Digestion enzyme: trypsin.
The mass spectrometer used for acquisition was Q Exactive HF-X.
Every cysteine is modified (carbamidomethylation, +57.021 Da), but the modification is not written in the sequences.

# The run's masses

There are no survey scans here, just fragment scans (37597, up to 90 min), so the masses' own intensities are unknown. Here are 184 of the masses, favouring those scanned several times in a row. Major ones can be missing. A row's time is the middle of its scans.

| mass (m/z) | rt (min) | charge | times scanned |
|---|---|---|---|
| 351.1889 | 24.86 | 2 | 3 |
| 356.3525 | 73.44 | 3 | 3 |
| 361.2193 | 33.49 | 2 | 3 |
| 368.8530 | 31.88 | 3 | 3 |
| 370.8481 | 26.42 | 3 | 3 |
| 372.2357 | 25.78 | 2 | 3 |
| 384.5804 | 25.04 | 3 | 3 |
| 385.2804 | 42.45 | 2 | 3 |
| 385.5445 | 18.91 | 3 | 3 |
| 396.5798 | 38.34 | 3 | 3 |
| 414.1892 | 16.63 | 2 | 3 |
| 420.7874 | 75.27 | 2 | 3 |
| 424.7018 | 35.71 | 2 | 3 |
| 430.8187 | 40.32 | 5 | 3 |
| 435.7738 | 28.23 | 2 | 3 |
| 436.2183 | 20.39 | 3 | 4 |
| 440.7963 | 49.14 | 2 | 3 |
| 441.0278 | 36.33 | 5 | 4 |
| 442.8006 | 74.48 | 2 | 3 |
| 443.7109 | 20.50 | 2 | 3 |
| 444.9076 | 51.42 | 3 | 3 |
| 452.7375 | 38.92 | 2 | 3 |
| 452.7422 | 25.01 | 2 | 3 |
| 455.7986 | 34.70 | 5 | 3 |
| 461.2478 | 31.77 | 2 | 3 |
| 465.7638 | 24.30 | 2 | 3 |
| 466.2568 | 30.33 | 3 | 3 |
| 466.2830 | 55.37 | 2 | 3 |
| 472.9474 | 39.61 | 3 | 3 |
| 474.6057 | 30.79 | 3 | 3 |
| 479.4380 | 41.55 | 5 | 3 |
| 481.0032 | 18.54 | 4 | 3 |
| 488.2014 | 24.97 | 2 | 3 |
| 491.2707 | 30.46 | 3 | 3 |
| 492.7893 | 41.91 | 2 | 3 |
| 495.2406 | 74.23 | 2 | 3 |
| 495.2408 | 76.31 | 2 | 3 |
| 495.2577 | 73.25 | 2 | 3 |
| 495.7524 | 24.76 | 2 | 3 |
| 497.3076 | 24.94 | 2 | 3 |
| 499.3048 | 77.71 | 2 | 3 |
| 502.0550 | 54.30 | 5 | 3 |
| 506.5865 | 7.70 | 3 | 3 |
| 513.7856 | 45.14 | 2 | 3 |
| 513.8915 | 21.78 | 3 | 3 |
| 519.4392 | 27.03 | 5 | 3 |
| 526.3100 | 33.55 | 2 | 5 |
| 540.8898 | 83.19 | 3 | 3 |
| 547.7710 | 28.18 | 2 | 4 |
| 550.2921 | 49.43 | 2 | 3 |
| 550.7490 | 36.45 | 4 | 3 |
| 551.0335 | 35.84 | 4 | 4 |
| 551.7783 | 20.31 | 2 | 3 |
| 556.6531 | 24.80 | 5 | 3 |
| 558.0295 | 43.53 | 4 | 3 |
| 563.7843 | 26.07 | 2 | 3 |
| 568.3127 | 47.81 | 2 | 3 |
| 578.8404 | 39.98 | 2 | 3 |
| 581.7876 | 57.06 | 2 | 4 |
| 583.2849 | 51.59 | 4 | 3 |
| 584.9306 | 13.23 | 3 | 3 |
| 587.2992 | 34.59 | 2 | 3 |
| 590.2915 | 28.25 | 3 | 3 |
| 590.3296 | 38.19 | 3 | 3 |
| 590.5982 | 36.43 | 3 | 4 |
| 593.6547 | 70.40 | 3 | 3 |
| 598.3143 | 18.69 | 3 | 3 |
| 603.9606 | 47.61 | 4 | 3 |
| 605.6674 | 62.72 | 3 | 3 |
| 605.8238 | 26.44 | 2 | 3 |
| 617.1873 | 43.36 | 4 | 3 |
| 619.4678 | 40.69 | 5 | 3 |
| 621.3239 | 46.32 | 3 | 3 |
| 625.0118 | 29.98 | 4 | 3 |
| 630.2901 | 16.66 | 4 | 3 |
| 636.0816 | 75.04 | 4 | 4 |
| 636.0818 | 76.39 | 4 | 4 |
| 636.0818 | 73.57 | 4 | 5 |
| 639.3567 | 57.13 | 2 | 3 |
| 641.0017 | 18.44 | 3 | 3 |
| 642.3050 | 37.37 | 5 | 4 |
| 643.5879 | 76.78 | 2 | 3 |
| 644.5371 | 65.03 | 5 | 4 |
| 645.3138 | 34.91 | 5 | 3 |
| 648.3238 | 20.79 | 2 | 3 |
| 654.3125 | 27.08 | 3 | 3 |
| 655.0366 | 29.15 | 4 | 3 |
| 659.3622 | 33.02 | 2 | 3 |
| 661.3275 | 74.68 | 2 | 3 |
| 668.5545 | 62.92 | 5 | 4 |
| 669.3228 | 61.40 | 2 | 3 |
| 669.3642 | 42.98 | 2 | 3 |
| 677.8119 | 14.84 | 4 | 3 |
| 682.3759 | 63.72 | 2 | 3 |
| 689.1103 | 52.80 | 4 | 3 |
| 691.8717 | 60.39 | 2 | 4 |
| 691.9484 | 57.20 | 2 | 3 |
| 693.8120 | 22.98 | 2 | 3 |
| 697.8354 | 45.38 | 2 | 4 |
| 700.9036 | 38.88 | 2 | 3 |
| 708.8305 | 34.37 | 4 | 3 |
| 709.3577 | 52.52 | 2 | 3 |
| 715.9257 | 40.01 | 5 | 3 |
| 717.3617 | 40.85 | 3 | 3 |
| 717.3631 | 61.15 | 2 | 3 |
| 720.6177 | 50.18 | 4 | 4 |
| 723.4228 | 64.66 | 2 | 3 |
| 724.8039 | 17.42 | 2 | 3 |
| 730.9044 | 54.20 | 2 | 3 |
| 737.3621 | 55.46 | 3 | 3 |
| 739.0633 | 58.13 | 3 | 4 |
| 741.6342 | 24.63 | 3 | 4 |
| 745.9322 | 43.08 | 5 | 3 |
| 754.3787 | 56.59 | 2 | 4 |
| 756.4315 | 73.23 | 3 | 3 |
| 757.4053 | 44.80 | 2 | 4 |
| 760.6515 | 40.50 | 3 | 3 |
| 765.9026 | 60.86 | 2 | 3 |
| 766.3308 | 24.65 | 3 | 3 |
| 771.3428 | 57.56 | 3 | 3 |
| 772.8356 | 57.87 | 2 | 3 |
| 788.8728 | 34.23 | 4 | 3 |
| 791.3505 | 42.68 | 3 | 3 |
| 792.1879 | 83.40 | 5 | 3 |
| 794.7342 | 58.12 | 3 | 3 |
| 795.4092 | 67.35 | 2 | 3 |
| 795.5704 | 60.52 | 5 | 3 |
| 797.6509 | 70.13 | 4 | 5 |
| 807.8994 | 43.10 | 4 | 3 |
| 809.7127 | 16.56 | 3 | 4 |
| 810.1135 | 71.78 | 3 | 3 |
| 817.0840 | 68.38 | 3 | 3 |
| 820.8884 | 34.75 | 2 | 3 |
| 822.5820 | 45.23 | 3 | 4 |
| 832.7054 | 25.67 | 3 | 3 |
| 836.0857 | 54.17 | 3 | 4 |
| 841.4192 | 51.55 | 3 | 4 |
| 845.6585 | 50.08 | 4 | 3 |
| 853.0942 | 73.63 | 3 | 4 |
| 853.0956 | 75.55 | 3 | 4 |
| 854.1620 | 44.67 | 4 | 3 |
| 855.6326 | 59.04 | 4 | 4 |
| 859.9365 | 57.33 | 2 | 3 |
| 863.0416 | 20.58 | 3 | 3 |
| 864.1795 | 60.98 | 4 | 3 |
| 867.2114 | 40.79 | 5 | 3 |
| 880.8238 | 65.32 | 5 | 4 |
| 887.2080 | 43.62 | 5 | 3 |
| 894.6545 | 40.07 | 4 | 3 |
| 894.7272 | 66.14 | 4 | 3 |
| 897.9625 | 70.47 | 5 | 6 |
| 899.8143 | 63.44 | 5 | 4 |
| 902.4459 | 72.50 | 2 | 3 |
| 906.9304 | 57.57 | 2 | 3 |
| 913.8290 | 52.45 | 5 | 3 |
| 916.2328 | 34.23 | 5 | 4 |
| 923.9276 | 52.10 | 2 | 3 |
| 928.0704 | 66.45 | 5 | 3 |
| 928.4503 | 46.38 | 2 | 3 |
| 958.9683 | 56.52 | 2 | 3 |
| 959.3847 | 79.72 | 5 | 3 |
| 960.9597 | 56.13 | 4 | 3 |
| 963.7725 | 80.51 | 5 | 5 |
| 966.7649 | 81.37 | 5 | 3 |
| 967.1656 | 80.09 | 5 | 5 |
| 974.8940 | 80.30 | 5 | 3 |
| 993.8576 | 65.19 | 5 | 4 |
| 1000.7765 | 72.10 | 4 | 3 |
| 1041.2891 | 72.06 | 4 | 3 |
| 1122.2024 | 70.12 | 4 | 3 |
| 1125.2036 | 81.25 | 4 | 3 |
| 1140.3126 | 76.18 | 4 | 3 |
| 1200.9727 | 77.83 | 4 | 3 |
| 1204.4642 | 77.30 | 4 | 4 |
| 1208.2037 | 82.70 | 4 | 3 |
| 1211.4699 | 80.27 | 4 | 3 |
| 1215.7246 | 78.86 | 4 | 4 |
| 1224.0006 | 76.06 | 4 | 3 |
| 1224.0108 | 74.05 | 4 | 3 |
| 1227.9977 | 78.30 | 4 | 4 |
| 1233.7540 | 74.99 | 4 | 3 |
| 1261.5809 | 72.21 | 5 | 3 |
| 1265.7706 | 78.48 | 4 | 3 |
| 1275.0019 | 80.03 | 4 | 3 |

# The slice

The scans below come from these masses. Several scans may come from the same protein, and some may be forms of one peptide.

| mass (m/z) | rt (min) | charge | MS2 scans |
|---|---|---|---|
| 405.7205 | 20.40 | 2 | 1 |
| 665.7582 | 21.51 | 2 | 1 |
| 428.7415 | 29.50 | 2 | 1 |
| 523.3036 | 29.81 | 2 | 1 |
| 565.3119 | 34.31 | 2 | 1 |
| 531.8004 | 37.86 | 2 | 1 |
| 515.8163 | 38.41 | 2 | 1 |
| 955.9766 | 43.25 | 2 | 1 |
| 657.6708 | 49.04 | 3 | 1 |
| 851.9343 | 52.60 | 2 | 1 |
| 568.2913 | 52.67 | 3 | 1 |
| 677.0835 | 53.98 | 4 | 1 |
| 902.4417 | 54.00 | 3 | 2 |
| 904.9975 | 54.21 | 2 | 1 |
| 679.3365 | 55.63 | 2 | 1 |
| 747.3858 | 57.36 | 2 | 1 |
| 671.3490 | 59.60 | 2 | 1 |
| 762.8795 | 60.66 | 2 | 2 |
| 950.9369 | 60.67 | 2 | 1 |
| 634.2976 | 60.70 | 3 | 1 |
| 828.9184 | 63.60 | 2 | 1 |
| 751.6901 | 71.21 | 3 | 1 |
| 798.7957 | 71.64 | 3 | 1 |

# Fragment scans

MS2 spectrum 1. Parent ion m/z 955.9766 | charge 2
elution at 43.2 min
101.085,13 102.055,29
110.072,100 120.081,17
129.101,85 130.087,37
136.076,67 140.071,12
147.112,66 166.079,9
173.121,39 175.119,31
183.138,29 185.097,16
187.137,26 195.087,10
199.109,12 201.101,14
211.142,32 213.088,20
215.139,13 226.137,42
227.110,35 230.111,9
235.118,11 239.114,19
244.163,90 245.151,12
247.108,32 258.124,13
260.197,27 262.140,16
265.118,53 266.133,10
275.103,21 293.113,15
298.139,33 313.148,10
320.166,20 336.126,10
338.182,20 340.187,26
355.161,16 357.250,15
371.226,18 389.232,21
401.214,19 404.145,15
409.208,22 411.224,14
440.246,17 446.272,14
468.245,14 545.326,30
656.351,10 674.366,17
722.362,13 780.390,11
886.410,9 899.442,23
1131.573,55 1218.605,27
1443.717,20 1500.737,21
Fragment matches: 147.112 y1, 260.197 y2, 545.326 y5, 674.366 y6, 1131.573 y10, 1218.605 y11, 1443.717 y13, 722.362 y13^2, 1500.737 y14, 899.442 y17^2, 211.142 b2, 340.187 b3, 411.224 b4, 468.245 b5, 780.390 b8, 129.101 y1-H2O, 130.087 y1-NH3, 371.226 y3-H2O, 298.139 internal PEA, 313.148 internal PQS, 355.161 internal PEAG, 102.055 immonium E
Rank 1: LPEAGPQSPCSLEGVEIK
How sure: secure, 99%

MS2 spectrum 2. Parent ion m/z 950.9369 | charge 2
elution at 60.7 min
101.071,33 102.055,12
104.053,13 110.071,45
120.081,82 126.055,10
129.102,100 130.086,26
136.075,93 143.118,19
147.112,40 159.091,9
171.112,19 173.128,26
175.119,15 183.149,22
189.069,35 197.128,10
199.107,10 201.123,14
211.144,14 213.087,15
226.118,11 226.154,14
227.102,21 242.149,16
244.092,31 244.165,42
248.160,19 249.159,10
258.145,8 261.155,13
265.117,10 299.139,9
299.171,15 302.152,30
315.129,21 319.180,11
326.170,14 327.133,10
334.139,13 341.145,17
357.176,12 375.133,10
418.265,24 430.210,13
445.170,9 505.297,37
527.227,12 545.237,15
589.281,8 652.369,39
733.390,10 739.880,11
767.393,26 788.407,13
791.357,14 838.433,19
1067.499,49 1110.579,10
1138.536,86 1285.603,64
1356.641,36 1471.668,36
Fragment matches: 147.112 y1, 248.160 y2, 418.265 y4, 505.297 y5, 652.369 y6, 767.393 y7, 838.433 y8, 1067.499 y10, 1138.536 y11, 1285.603 y12, 1356.641 y13, 1471.668 y14, 189.069 b2, 302.152 b3, 430.210 b4, 545.237 b5, 129.102 y1-H2O, 130.086 y1-NH3, 791.357 y15-H2O^2, 527.227 b5-H2O, 143.118 internal GI-CO, 171.112 internal GI, 242.149 internal IQ, 244.092 internal QD, 258.145 internal SGL, 299.171 internal GIQ, 315.129 internal QDA, 334.139 internal DAF, 357.176 internal IQD, 101.071 immonium Q, 104.053 immonium M, 120.081 immonium F
Rank 1: MGIQDAFADNADFSGLTK
How sure: secure, 99%

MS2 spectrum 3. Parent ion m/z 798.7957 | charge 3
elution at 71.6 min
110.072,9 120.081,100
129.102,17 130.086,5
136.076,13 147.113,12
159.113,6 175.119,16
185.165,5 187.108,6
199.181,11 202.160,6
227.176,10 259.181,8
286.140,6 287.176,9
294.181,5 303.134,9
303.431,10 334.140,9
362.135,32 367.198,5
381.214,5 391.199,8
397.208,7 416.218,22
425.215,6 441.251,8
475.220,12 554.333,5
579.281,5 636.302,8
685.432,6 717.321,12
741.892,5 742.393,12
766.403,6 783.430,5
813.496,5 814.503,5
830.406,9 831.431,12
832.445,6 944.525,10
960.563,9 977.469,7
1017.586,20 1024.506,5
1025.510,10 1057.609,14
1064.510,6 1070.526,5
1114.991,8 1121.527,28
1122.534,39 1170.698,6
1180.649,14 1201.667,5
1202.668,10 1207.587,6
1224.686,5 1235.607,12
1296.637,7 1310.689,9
Fragment matches: 147.113 y1, 294.181 y2, 441.251 y3, 554.333 y4, 831.431 y6, 416.218 y6^2, 944.525 y7, 1057.609 y8, 1170.698 y9, 227.176 b2, 783.430 b7, 1224.686 b11, 129.102 y1-H2O, 130.086 y1-NH3, 766.403 b7-NH3, 199.181 a2, 391.199 internal LNY, 120.081 immonium F, 136.076 immonium Y
Rank 1: LLNDLDVLTNLILLNYIFFK
How sure: secure, 99%

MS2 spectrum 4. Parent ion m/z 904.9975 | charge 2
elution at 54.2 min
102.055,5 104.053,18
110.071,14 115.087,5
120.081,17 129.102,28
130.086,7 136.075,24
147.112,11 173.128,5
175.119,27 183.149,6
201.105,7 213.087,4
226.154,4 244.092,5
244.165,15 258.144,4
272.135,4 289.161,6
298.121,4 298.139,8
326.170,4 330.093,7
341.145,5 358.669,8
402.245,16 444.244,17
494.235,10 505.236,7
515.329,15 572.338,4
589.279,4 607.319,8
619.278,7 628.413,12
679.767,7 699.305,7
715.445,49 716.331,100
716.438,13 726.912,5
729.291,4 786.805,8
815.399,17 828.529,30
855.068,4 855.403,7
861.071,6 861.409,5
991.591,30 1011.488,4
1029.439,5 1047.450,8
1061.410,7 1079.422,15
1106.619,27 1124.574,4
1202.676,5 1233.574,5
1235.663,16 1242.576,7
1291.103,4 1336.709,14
Fragment matches: 147.112 y1, 444.244 y4, 572.338 y5, 1202.676 y10, 726.912 y12^2, 244.092 b3, 494.235 b5, 607.319 b6, 1011.488 b9, 1124.574 b10, 129.102 y1-H2O, 130.086 y1-NH3, 258.144 y2-H2O, 102.055 immonium E, 110.071 immonium H, 120.081 immonium F
Rank 1: N[Deamidated]GAIHIFQEIIKPAEK
How sure: probable, 95%

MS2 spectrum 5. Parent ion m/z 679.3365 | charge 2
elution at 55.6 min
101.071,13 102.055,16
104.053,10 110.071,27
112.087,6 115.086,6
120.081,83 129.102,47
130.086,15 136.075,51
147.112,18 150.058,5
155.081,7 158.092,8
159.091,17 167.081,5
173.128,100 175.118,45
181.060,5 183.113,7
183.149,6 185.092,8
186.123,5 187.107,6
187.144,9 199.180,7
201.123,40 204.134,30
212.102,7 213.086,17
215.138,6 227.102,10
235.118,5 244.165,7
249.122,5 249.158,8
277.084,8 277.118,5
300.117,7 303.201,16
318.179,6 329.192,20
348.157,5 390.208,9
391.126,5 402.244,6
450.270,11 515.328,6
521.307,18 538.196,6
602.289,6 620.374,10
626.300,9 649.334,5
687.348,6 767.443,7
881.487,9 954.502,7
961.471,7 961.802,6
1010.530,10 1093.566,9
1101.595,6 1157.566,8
Fragment matches: 147.112 y1, 204.134 y2, 303.201 y3, 450.270 y4, 521.307 y5, 620.374 y6, 767.443 y7, 881.487 y8, 1010.530 y9, 1157.566 y10, 201.123 b2, 348.157 b3, 129.102 y1-H2O, 130.086 y1-NH3, 186.123 y2-H2O, 187.107 y2-NH3, 1093.566 y10-CH4SO, 183.113 b2-H2O, 173.128 a2, 277.084 internal M[Oxidation]E, 318.179 internal FVA, 391.126 internal M[Oxidation]EN, 538.196 internal M[Oxidation]ENF, 102.055 immonium E, 104.053 immonium M, 120.081 immonium F
Rank 1: TVM[Oxidation]ENFVAFVGK
How sure: probable, 90%

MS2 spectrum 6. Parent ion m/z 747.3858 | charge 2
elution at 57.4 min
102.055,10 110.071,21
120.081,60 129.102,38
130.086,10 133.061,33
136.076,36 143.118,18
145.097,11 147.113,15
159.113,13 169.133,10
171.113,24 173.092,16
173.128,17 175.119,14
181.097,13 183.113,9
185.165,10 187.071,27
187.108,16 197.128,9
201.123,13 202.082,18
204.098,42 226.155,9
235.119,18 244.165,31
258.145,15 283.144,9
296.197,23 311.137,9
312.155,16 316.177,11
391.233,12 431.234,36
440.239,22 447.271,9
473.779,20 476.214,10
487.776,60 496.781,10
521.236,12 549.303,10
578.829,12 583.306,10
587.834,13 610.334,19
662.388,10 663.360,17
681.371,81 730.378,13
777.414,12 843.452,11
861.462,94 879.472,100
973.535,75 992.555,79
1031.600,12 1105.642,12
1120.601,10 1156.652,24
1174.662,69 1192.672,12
Fragment matches: 147.113 y1, 244.165 y2, 391.233 y3, 549.303 y5, 662.388 y6, 777.414 y7, 973.535 y9, 1120.601 y10, 173.092 b2, 521.236 b5, 129.102 y1-H2O, 130.086 y1-NH3, 226.155 y2-H2O, 145.097 a2, 120.081 immonium F
Rank 1: ATSNFPVDLSAFPK
How sure: secure, 99%

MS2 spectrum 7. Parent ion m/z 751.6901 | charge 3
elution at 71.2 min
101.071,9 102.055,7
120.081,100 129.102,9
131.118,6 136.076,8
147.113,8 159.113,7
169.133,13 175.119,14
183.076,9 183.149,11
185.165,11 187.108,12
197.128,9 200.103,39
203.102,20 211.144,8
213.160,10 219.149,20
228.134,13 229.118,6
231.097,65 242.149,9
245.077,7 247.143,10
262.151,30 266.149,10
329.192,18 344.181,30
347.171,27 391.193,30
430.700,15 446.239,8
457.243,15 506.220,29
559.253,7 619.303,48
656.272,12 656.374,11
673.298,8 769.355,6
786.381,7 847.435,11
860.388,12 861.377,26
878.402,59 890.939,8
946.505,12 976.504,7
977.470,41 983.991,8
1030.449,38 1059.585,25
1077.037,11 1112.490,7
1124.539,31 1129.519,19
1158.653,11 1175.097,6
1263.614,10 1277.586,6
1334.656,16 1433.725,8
Fragment matches: 175.119 y1, 262.151 y2, 391.193 y3, 506.220 y4, 619.303 y5, 878.402 y7, 977.470 y8, 1124.539 y9, 242.149 b2, 559.253 b5, 673.298 b6, 786.381 b7, 1030.449 b9, 1129.519 b10, 860.388 y7-H2O, 861.377 y7-NH3, 430.700 y7-H2O^2, 656.272 b6-NH3, 769.355 b7-NH3, 1112.490 b10-NH3, 219.149 internal VF-CO, 228.134 internal NL, 229.118 internal LD, 245.077 internal ED, 247.143 internal VF, 101.071 immonium Q, 102.055 immonium E, 120.081 immonium F
Rank 1: LQGMENLEDVFVQMLDESR
How sure: secure, 99%

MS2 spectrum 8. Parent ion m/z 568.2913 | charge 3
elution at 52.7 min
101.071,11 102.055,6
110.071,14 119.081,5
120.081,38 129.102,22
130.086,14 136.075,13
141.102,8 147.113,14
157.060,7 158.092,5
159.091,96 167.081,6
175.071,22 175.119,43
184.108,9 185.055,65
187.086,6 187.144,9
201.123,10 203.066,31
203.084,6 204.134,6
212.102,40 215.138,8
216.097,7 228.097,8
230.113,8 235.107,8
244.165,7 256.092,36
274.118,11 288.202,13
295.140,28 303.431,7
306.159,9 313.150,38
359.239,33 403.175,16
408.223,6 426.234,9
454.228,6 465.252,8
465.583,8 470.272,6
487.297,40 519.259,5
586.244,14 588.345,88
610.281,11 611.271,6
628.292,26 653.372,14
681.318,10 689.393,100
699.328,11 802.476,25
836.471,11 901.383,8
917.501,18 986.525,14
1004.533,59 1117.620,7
Fragment matches: 175.119 y1, 288.202 y2, 359.239 y3, 487.297 y4, 588.345 y5, 689.393 y6, 802.476 y7, 917.501 y8, 1004.533 y9, 1117.620 y10, 203.066 b2, 586.244 b6, 699.328 b7, 901.383 b9, 158.092 y1-NH3, 470.272 y4-NH3, 986.525 y9-H2O, 185.055 b2-H2O, 256.092 b3-H2O, 681.318 b7-H2O, 175.071 a2, 184.108 internal PN-CO, 187.144 internal TL-CO, 201.123 internal LS, 212.102 internal PN, 215.138 internal TL, 216.097 internal NT, 230.113 internal TQ, 295.140 internal PNT-H2O, 313.150 internal PNT, 426.234 internal PNTL, 628.292 internal PNTLSD, 101.071 immonium Q
Rank 1: DSAPNTLSDLTTQALR
How sure: secure, 99%

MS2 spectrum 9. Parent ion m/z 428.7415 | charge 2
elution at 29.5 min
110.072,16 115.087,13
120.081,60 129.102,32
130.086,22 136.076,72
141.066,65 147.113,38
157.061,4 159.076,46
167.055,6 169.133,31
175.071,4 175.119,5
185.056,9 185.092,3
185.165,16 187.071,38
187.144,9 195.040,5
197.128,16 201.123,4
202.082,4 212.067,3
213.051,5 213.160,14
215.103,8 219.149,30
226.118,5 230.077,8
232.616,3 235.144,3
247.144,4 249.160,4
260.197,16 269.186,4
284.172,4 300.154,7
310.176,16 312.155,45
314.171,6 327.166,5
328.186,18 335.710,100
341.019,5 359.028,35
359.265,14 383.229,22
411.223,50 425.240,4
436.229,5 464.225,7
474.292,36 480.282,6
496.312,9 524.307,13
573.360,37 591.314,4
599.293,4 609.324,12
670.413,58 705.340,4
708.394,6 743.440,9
Fragment matches: 147.113 y1, 260.197 y2, 359.265 y3, 474.292 y4, 573.360 y5, 670.413 y6, 335.710 y6^2, 187.071 b2, 129.102 y1-H2O, 130.086 y1-NH3, 159.076 a2, 312.155 internal DPV, 314.171 internal VDV, 328.186 internal DVL, 411.223 internal PVDV, 524.307 internal PVDVL
Rank 1: ADPVDVLK
How sure: secure, 99%

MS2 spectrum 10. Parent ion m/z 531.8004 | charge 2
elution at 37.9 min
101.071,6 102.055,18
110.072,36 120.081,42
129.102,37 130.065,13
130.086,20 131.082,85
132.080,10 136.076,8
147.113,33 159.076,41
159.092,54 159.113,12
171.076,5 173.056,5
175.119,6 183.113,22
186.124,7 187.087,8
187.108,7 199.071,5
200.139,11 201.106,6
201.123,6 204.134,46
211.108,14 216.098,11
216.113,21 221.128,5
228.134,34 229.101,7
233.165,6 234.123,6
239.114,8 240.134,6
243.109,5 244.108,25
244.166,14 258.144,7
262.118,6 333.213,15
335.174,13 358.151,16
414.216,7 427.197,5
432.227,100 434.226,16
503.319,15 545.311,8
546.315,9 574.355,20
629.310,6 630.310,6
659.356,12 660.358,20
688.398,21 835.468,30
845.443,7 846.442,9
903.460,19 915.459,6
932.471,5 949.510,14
Fragment matches: 147.113 y1, 333.213 y3, 503.319 y5, 574.355 y6, 688.398 y7, 835.468 y8, 949.510 y9, 228.134 b2, 129.102 y1-H2O, 130.086 y1-NH3, 211.108 b2-NH3, 200.139 a2, 240.134 internal GLS-H2O, 243.109 internal NAG, 258.144 internal GLS, 120.081 immonium F
Rank 1: LNFNAGLSVK
How sure: secure, 99%

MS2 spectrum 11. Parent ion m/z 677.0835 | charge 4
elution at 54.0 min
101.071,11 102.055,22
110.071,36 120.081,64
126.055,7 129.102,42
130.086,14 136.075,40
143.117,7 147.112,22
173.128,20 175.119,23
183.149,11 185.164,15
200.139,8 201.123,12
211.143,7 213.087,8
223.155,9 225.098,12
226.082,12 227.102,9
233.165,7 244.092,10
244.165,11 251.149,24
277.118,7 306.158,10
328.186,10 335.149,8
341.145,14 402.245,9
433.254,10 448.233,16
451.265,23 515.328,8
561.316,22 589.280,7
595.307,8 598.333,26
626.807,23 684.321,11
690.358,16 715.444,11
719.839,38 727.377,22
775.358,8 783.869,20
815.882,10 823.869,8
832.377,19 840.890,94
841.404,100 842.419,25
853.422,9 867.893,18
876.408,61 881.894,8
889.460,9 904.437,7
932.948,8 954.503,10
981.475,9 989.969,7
Fragment matches: 175.119 y1, 335.149 y2, 448.233 y3, 561.316 y4, 690.358 y5, 853.422 y6, 981.475 y7, 626.807 y9^2, 684.321 y10^2, 719.839 y11^2, 783.869 y12^2, 840.890 y13^2, 876.408 y14^2, 932.948 y15^2, 989.969 y16^2, 589.280 y19^4, 251.149 b2, 451.265 b4, 598.333 b5, 727.377 b6, 954.503 b8, 775.358 y12-NH3^2, 832.377 y13-NH3^2, 867.893 y14-NH3^2, 433.254 b4-H2O, 223.155 a2, 173.128 internal TV-CO, 201.123 internal TV, 226.082 internal EN-H2O, 244.092 internal EN, 277.118 internal FE, 101.071 immonium Q, 102.055 immonium E, 110.071 immonium H, 120.081 immonium F, 136.075 immonium Y
Rank 1: HLTVFENLANQADRDQYELLCR
How sure: secure, 99%

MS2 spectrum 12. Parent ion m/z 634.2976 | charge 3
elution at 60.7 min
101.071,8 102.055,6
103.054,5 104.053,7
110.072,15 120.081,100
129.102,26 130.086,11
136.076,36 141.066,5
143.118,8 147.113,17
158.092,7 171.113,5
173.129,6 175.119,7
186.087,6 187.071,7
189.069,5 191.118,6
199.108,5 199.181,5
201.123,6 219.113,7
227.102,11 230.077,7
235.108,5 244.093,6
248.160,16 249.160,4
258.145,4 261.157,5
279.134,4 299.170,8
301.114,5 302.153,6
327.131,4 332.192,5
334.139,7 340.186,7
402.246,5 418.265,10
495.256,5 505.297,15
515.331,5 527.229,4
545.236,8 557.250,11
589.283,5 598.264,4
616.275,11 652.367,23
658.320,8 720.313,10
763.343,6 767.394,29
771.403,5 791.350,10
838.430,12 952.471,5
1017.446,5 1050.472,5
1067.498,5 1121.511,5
The same neutral mass as scan 2, at another charge and at about the same time. Recurring here: scan 2's y1, y2, y4, y5, y6, y7, y8 and y10.
Fragment matches: 147.113 y1, 248.160 y2, 418.265 y4, 505.297 y5, 652.367 y6, 767.394 y7, 838.430 y8, 952.471 y9, 1067.498 y10, 189.069 b2, 302.153 b3, 545.236 b5, 616.275 b6, 763.343 b7, 129.102 y1-H2O, 130.086 y1-NH3, 201.123 y4-NH3^2, 1050.472 y10-NH3, 1121.511 y11-NH3, 527.229 b5-H2O, 598.264 b6-H2O, 143.118 internal GI-CO, 158.092 internal NA-CO, 171.113 internal GI, 186.087 internal NA, 187.071 internal DA, 191.118 internal AF-CO, 219.113 internal AF, 230.077 internal DN, 235.108 internal FS, 244.093 internal QD, 258.145 internal SGL, 299.170 internal GIQ, 301.114 internal ADN, 334.139 internal DAF, 101.071 immonium Q, 104.053 immonium M, 120.081 immonium F
Rank 1: MGIQDAFADNADFSGLTK
How sure: secure, 99%

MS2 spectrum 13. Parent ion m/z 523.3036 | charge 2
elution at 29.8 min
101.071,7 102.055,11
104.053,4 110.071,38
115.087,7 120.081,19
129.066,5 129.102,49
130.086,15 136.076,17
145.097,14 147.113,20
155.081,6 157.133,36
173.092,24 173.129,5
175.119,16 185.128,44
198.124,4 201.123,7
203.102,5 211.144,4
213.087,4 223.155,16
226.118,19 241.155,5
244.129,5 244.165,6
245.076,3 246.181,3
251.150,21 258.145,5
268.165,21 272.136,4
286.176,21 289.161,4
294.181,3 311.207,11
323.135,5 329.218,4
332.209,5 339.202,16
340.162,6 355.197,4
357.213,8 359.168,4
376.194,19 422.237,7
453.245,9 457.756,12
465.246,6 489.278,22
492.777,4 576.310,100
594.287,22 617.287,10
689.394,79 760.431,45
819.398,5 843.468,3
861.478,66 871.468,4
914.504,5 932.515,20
Fragment matches: 175.119 y1, 289.161 y2, 376.194 y3, 489.278 y4, 576.310 y5, 689.394 y6, 760.431 y7, 861.478 y8, 932.515 y9, 185.128 b2, 286.176 b3, 357.213 b4, 272.136 y2-NH3, 359.168 y3-NH3, 843.468 y8-H2O, 422.237 y8-H2O^2, 914.504 y9-H2O, 457.756 y9-H2O^2, 268.165 b3-H2O, 339.202 b4-H2O, 157.133 a2, 329.218 a4, 145.097 internal AT-CO, 155.081 internal AT-H2O, 173.092 internal AT, 173.129 internal LS-CO, 201.123 internal LS, 226.118 internal ATA-H2O, 244.129 internal ATA
Rank 1: LATALSLSNR
How sure: secure, 99%

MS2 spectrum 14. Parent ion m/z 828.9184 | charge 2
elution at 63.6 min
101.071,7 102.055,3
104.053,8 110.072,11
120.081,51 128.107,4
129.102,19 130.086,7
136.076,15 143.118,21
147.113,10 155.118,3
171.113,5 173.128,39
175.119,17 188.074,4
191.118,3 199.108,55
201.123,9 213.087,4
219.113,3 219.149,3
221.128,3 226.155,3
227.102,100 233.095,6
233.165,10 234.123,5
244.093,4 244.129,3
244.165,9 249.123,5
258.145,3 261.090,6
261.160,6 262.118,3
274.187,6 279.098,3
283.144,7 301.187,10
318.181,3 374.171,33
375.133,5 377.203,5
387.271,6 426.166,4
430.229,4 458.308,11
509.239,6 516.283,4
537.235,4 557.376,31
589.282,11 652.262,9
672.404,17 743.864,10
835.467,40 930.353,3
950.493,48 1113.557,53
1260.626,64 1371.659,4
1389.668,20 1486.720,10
Fragment matches: 175.119 y1, 274.187 y2, 387.271 y3, 458.308 y4, 557.376 y5, 672.404 y6, 835.467 y7, 950.493 y8, 1113.557 y9, 1260.626 y10, 1389.668 y11, 1486.720 y12, 743.864 y12^2, 171.113 b2, 1371.659 y11-H2O, 143.118 a2, 199.108 internal PE-CO, 227.102 internal PE, 279.098 internal YD, 374.171 internal PEF, 426.166 internal FYD, 537.235 internal PEFY, 652.262 internal PEFYD, 102.055 immonium E, 120.081 immonium F, 136.076 immonium Y
Rank 1: GIPEFYDYDVALVR
How sure: secure, 99%

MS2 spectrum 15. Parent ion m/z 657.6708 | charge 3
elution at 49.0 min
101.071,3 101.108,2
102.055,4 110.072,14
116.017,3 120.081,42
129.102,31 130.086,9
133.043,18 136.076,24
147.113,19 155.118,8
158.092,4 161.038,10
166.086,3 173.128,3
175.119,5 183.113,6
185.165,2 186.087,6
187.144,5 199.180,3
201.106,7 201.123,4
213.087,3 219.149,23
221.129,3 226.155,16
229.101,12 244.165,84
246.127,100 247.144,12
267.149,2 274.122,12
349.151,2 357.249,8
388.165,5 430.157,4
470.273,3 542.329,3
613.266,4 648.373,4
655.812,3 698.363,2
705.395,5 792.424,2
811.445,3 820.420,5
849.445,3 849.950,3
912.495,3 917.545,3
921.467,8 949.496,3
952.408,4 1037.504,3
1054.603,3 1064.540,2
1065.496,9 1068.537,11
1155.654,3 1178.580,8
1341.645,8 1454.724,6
Fragment matches: 147.113 y1, 244.165 y2, 357.249 y3, 917.545 y8, 1054.603 y9, 1155.654 y10, 792.424 y14^2, 849.445 y15^2, 274.122 b2, 388.165 b3, 613.266 b11^2, 129.102 y1-H2O, 130.086 y1-NH3, 226.155 y2-H2O, 133.043 a1, 246.127 a2, 158.092 internal NA-CO, 186.087 internal NA, 430.157 internal NAED, 101.108 immonium K, 102.055 immonium E, 110.072 immonium H, 136.076 immonium Y, 849.950 y15^2+i
Rank 1: CINAEDITHNGIIYIPK
How sure: secure, 99%
Likely interfering peptide: VFFTDYGQIPK (2+, m/z 657.84): 247.144 b2, 542.329 y5, 705.395 y6, 820.420 y7, 921.467 y8, 1068.537 y9

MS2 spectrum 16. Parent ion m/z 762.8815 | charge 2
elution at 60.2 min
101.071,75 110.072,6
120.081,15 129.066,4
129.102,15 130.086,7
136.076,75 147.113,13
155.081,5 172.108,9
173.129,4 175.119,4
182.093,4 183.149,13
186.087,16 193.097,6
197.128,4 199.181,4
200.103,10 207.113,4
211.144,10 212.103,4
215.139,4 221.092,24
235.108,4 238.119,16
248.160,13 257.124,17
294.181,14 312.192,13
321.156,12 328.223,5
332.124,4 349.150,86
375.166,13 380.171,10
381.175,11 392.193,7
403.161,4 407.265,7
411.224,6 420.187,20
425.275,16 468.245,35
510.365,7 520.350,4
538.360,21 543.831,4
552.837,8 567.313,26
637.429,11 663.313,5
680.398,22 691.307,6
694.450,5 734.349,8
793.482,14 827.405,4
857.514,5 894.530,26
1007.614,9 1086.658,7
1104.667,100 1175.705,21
Fragment matches: 147.113 y1, 294.181 y2, 827.405 y6, 129.102 y1-H2O, 130.086 y1-NH3, 101.071 a1, 120.081 immonium F
Rank 1: QLDQNVWAFEFK
How sure: probable, 90%

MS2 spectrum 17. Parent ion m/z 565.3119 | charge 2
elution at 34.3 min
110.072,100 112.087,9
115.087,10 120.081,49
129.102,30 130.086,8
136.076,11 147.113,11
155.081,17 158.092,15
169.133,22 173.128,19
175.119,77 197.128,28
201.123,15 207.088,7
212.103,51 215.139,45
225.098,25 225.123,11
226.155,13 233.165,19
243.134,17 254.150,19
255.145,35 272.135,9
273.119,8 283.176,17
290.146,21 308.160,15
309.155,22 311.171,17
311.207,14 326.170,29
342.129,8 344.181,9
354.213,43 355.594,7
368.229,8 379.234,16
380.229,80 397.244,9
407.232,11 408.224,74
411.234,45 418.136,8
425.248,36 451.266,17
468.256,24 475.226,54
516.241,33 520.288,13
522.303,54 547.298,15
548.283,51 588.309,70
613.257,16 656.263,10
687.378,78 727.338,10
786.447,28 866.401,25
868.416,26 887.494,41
Fragment matches: 175.119 y1, 290.146 y2, 475.226 y4, 588.309 y5, 687.378 y6, 786.447 y7, 887.494 y8, 243.134 b2, 344.181 b3, 158.092 y1-NH3, 272.135 y2-H2O, 273.119 y2-NH3, 225.123 b2-H2O, 326.170 b3-H2O, 215.139 a2, 112.087 immonium R-NH3
Rank 1: ELTVVLGQDR
How sure: secure, 99%

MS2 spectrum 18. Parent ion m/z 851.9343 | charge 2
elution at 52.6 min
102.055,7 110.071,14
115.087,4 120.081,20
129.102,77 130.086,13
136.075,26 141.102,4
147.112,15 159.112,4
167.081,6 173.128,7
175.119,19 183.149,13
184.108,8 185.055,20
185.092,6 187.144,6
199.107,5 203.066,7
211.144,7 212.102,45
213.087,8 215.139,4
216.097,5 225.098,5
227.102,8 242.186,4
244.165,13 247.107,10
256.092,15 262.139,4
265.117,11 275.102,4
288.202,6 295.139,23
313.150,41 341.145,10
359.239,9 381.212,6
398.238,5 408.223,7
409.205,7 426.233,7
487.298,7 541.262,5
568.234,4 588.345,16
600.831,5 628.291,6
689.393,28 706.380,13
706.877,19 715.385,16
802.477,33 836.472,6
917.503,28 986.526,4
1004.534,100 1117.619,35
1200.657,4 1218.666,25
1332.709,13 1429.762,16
The same neutral mass as scan 8, at another charge and at about the same time. Recurring here: scan 8's y3, y4, y5, y6, y7, y8, y9 and y10.
Fragment matches: 175.119 y1, 288.202 y2, 359.239 y3, 487.298 y4, 588.345 y5, 689.393 y6, 802.477 y7, 917.503 y8, 1004.534 y9, 1117.619 y10, 1218.666 y11, 1332.709 y12, 1429.762 y13, 715.385 y13^2, 203.066 b2, 986.526 y9-H2O, 1200.657 y11-H2O, 600.831 y11-H2O^2, 706.380 y13-H2O^2, 706.877 y13-NH3^2, 185.055 b2-H2O, 256.092 b3-H2O, 568.234 b6-H2O, 184.108 internal PN-CO, 187.144 internal TL-CO, 212.102 internal PN, 215.139 internal TL, 216.097 internal NT, 295.139 internal PNT-H2O, 313.150 internal PNT, 426.233 internal PNTL, 628.291 internal PNTLSD
Rank 1: DSAPNTLSDLTTQALR
How sure: secure, 99%

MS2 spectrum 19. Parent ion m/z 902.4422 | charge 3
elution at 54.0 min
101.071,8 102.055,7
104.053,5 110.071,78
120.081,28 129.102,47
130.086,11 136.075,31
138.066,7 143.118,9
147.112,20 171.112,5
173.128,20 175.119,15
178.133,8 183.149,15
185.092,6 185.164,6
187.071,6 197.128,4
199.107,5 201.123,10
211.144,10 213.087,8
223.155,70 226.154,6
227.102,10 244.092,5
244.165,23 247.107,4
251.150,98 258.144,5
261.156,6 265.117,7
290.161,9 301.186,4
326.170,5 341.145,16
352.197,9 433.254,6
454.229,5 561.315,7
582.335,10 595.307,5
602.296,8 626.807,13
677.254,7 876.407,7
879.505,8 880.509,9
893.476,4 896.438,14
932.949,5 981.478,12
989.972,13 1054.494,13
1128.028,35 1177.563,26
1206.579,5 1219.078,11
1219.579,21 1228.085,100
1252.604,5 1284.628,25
Same neutral mass as scan 11, in a different charge state and at about the same time. Recurring here: that scan's b2, y1, y4, y7, y9^2, y14^2, y15^2 and y16^2.
Fragment matches: 175.119 y1, 561.315 y4, 981.478 y7, 1252.604 y9, 626.807 y9^2, 876.407 y14^2, 932.949 y15^2, 989.972 y16^2, 1054.494 y17^2, 1128.028 y18^2, 1177.563 y19^2, 1228.085 y20^2, 1284.628 y21^2, 251.150 b2, 352.197 b3, 1219.078 y20-H2O^2, 1219.579 y20-NH3^2, 433.254 b4-H2O, 223.155 a2, 896.438 precursor-H2O^3, 173.128 internal TV-CO, 187.071 internal AD, 201.123 internal TV, 244.092 internal EN, 101.071 immonium Q, 102.055 immonium E, 110.071 immonium H, 120.081 immonium F, 136.075 immonium Y
Rank 1: HLTVFENLANQADRDQYELLCR
How sure: secure, 99%

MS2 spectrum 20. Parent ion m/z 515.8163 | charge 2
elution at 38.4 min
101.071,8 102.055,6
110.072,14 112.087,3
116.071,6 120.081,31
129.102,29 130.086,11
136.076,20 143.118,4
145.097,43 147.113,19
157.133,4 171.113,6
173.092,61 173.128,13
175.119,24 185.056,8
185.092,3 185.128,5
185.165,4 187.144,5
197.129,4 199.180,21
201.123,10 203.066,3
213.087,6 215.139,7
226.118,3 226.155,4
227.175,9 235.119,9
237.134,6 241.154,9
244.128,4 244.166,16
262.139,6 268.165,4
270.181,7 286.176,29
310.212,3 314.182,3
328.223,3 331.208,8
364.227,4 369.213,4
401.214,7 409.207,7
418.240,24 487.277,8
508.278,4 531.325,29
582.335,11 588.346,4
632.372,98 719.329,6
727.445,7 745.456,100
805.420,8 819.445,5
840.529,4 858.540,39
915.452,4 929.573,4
Fragment matches: 175.119 y1, 331.208 y3, 418.240 y4, 531.325 y5, 632.372 y6, 745.456 y7, 858.540 y8, 929.573 y9, 173.092 b2, 286.176 b3, 314.182 y3-NH3, 401.214 y4-NH3, 727.445 y7-H2O, 364.227 y7-H2O^2, 840.529 y8-H2O, 268.165 b3-H2O, 145.097 a2, 157.133 internal AI-CO, 173.128 internal IS-CO, 185.128 internal AI, 187.144 internal LT-CO, 197.129 internal LT-H2O, 199.180 internal IL-CO, 201.123 internal IS, 215.139 internal LT, 226.118 internal SGV-H2O, 227.175 internal IL, 244.128 internal SGV, 310.212 internal ILT-H2O, 328.223 internal ILT, 112.087 immonium R-NH3
Rank 1: TAILTISGVR
How sure: secure, 99%

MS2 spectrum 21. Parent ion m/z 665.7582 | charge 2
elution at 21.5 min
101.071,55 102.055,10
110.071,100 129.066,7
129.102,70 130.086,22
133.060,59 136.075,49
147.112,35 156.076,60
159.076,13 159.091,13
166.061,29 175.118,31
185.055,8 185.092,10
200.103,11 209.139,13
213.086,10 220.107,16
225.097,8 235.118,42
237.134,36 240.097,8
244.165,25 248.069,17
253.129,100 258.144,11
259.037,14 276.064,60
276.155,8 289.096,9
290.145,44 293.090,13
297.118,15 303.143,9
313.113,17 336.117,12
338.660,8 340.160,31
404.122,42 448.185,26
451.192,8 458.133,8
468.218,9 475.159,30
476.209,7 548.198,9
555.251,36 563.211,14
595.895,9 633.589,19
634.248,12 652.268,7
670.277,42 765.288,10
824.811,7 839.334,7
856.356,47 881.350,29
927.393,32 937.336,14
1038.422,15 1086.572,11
Fragment matches: 156.076 y1, 253.129 y2, 340.160 y3, 468.218 y4, 555.251 y5, 670.277 y6, 856.356 y7, 927.393 y8, 276.064 b2, 404.122 b3, 475.159 b4, 235.118 y2-H2O, 451.192 y4-NH3, 652.268 y6-H2O, 839.334 y7-NH3, 1038.422 y9-NH3, 458.133 b4-NH3, 248.069 a2, 185.092 internal SP, 200.103 internal QA, 289.096 internal CQ, 101.071 immonium Q, 110.071 immonium H, 159.091 immonium W
Rank 1: DCQAWDSQSPH
How sure: secure, 99%

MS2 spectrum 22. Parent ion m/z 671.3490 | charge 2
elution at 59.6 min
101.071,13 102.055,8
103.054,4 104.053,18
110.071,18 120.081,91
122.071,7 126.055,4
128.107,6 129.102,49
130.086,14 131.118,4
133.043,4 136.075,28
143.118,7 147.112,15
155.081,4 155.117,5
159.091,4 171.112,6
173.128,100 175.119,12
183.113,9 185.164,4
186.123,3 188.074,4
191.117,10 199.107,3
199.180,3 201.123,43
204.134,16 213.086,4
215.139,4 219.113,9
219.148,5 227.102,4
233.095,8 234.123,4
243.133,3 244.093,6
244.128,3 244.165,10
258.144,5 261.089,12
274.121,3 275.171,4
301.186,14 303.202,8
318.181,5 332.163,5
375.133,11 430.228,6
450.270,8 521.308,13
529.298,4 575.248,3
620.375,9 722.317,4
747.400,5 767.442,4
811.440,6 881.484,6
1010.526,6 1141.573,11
Relative to scan 5, the neutral mass is about 15.97 Da lighter. Recurring here: that scan's y2, y3, y4, y5, y6, y7, y8 and y9. Moved by the same mass: that scan's y10 to 1141.573.
Fragment matches: 147.112 y1, 204.134 y2, 303.202 y3, 450.270 y4, 521.308 y5, 620.375 y6, 767.442 y7, 881.484 y8, 1010.526 y9, 1141.573 y10, 201.123 b2, 332.163 b3, 575.248 b5, 722.317 b6, 129.102 y1-H2O, 130.086 y1-NH3, 186.123 y2-H2O, 183.113 b2-H2O, 173.128 a2, 143.118 internal VA-CO, 171.112 internal VA, 191.117 internal AF-CO, 219.113 internal AF, 233.095 internal ME-CO, 244.093 internal EN, 261.089 internal ME, 318.181 internal FVA, 375.133 internal MEN, 102.055 immonium E, 104.053 immonium M, 120.081 immonium F
Rank 1: TVMENFVAFVGK
How sure: secure, 99%

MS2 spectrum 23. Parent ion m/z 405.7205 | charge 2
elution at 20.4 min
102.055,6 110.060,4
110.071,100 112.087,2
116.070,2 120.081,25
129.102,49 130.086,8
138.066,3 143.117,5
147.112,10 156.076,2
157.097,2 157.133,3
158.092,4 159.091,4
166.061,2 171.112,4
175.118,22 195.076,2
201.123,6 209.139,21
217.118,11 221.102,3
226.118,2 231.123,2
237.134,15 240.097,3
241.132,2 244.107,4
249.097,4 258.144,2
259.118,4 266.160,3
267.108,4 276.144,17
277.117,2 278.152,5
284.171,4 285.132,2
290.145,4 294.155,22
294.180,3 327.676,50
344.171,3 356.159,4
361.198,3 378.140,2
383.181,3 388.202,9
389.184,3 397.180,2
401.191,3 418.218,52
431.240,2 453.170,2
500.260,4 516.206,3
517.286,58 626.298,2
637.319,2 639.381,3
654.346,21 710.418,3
Fragment matches: 175.118 y1, 361.198 y2, 418.218 y3, 517.286 y4, 654.346 y5, 327.676 y5^2, 157.097 b2, 294.155 b3, 158.092 y1-NH3, 344.171 y2-NH3, 401.191 y3-NH3, 500.260 y4-NH3, 637.319 y5-NH3, 276.144 b3-H2O, 129.102 a2, 266.160 a3, 209.139 internal VH-CO, 237.134 internal VH, 244.107 internal GW, 110.071 immonium H, 112.087 immonium R-NH3, 159.091 immonium W
Rank 1: GVHVGWR
How sure: secure, 99%

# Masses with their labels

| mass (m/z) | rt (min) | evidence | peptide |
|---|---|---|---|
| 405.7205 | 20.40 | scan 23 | GVHVGWR |
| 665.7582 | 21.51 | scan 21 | DCQAWDSQSPH |
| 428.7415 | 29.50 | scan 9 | ADPVDVLK |
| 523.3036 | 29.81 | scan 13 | LATALSLSNR |
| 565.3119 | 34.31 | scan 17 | ELTVVLGQDR |
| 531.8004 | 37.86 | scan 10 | LNFNAGLSVK |
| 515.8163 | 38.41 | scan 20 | TAILTISGVR |
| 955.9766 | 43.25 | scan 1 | LPEAGPQSPCSLEGVEIK |
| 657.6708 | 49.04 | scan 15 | CINAEDITHNGIIYIPK |
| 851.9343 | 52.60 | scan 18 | DSAPNTLSDLTTQALR |
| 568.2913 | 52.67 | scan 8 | DSAPNTLSDLTTQALR |
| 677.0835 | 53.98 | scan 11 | HLTVFENLANQADRDQYELLCR |
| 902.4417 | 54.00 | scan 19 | HLTVFENLANQADRDQYELLCR |
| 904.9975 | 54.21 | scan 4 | N[Deamidated]GAIHIFQEIIKPAEK |
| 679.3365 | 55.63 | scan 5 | TVM[Oxidation]ENFVAFVGK |
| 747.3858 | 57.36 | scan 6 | ATSNFPVDLSAFPK |
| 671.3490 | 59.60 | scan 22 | TVMENFVAFVGK |
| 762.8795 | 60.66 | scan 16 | QLDQNVWAFEFK |
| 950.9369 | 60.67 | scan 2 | MGIQDAFADNADFSGLTK |
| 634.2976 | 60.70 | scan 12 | MGIQDAFADNADFSGLTK |
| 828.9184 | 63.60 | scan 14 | GIPEFYDYDVALVR |
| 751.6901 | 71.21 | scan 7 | LQGMENLEDVFVQMLDESR |
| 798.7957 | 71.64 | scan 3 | LLNDLDVLTNLILLNYIFFK |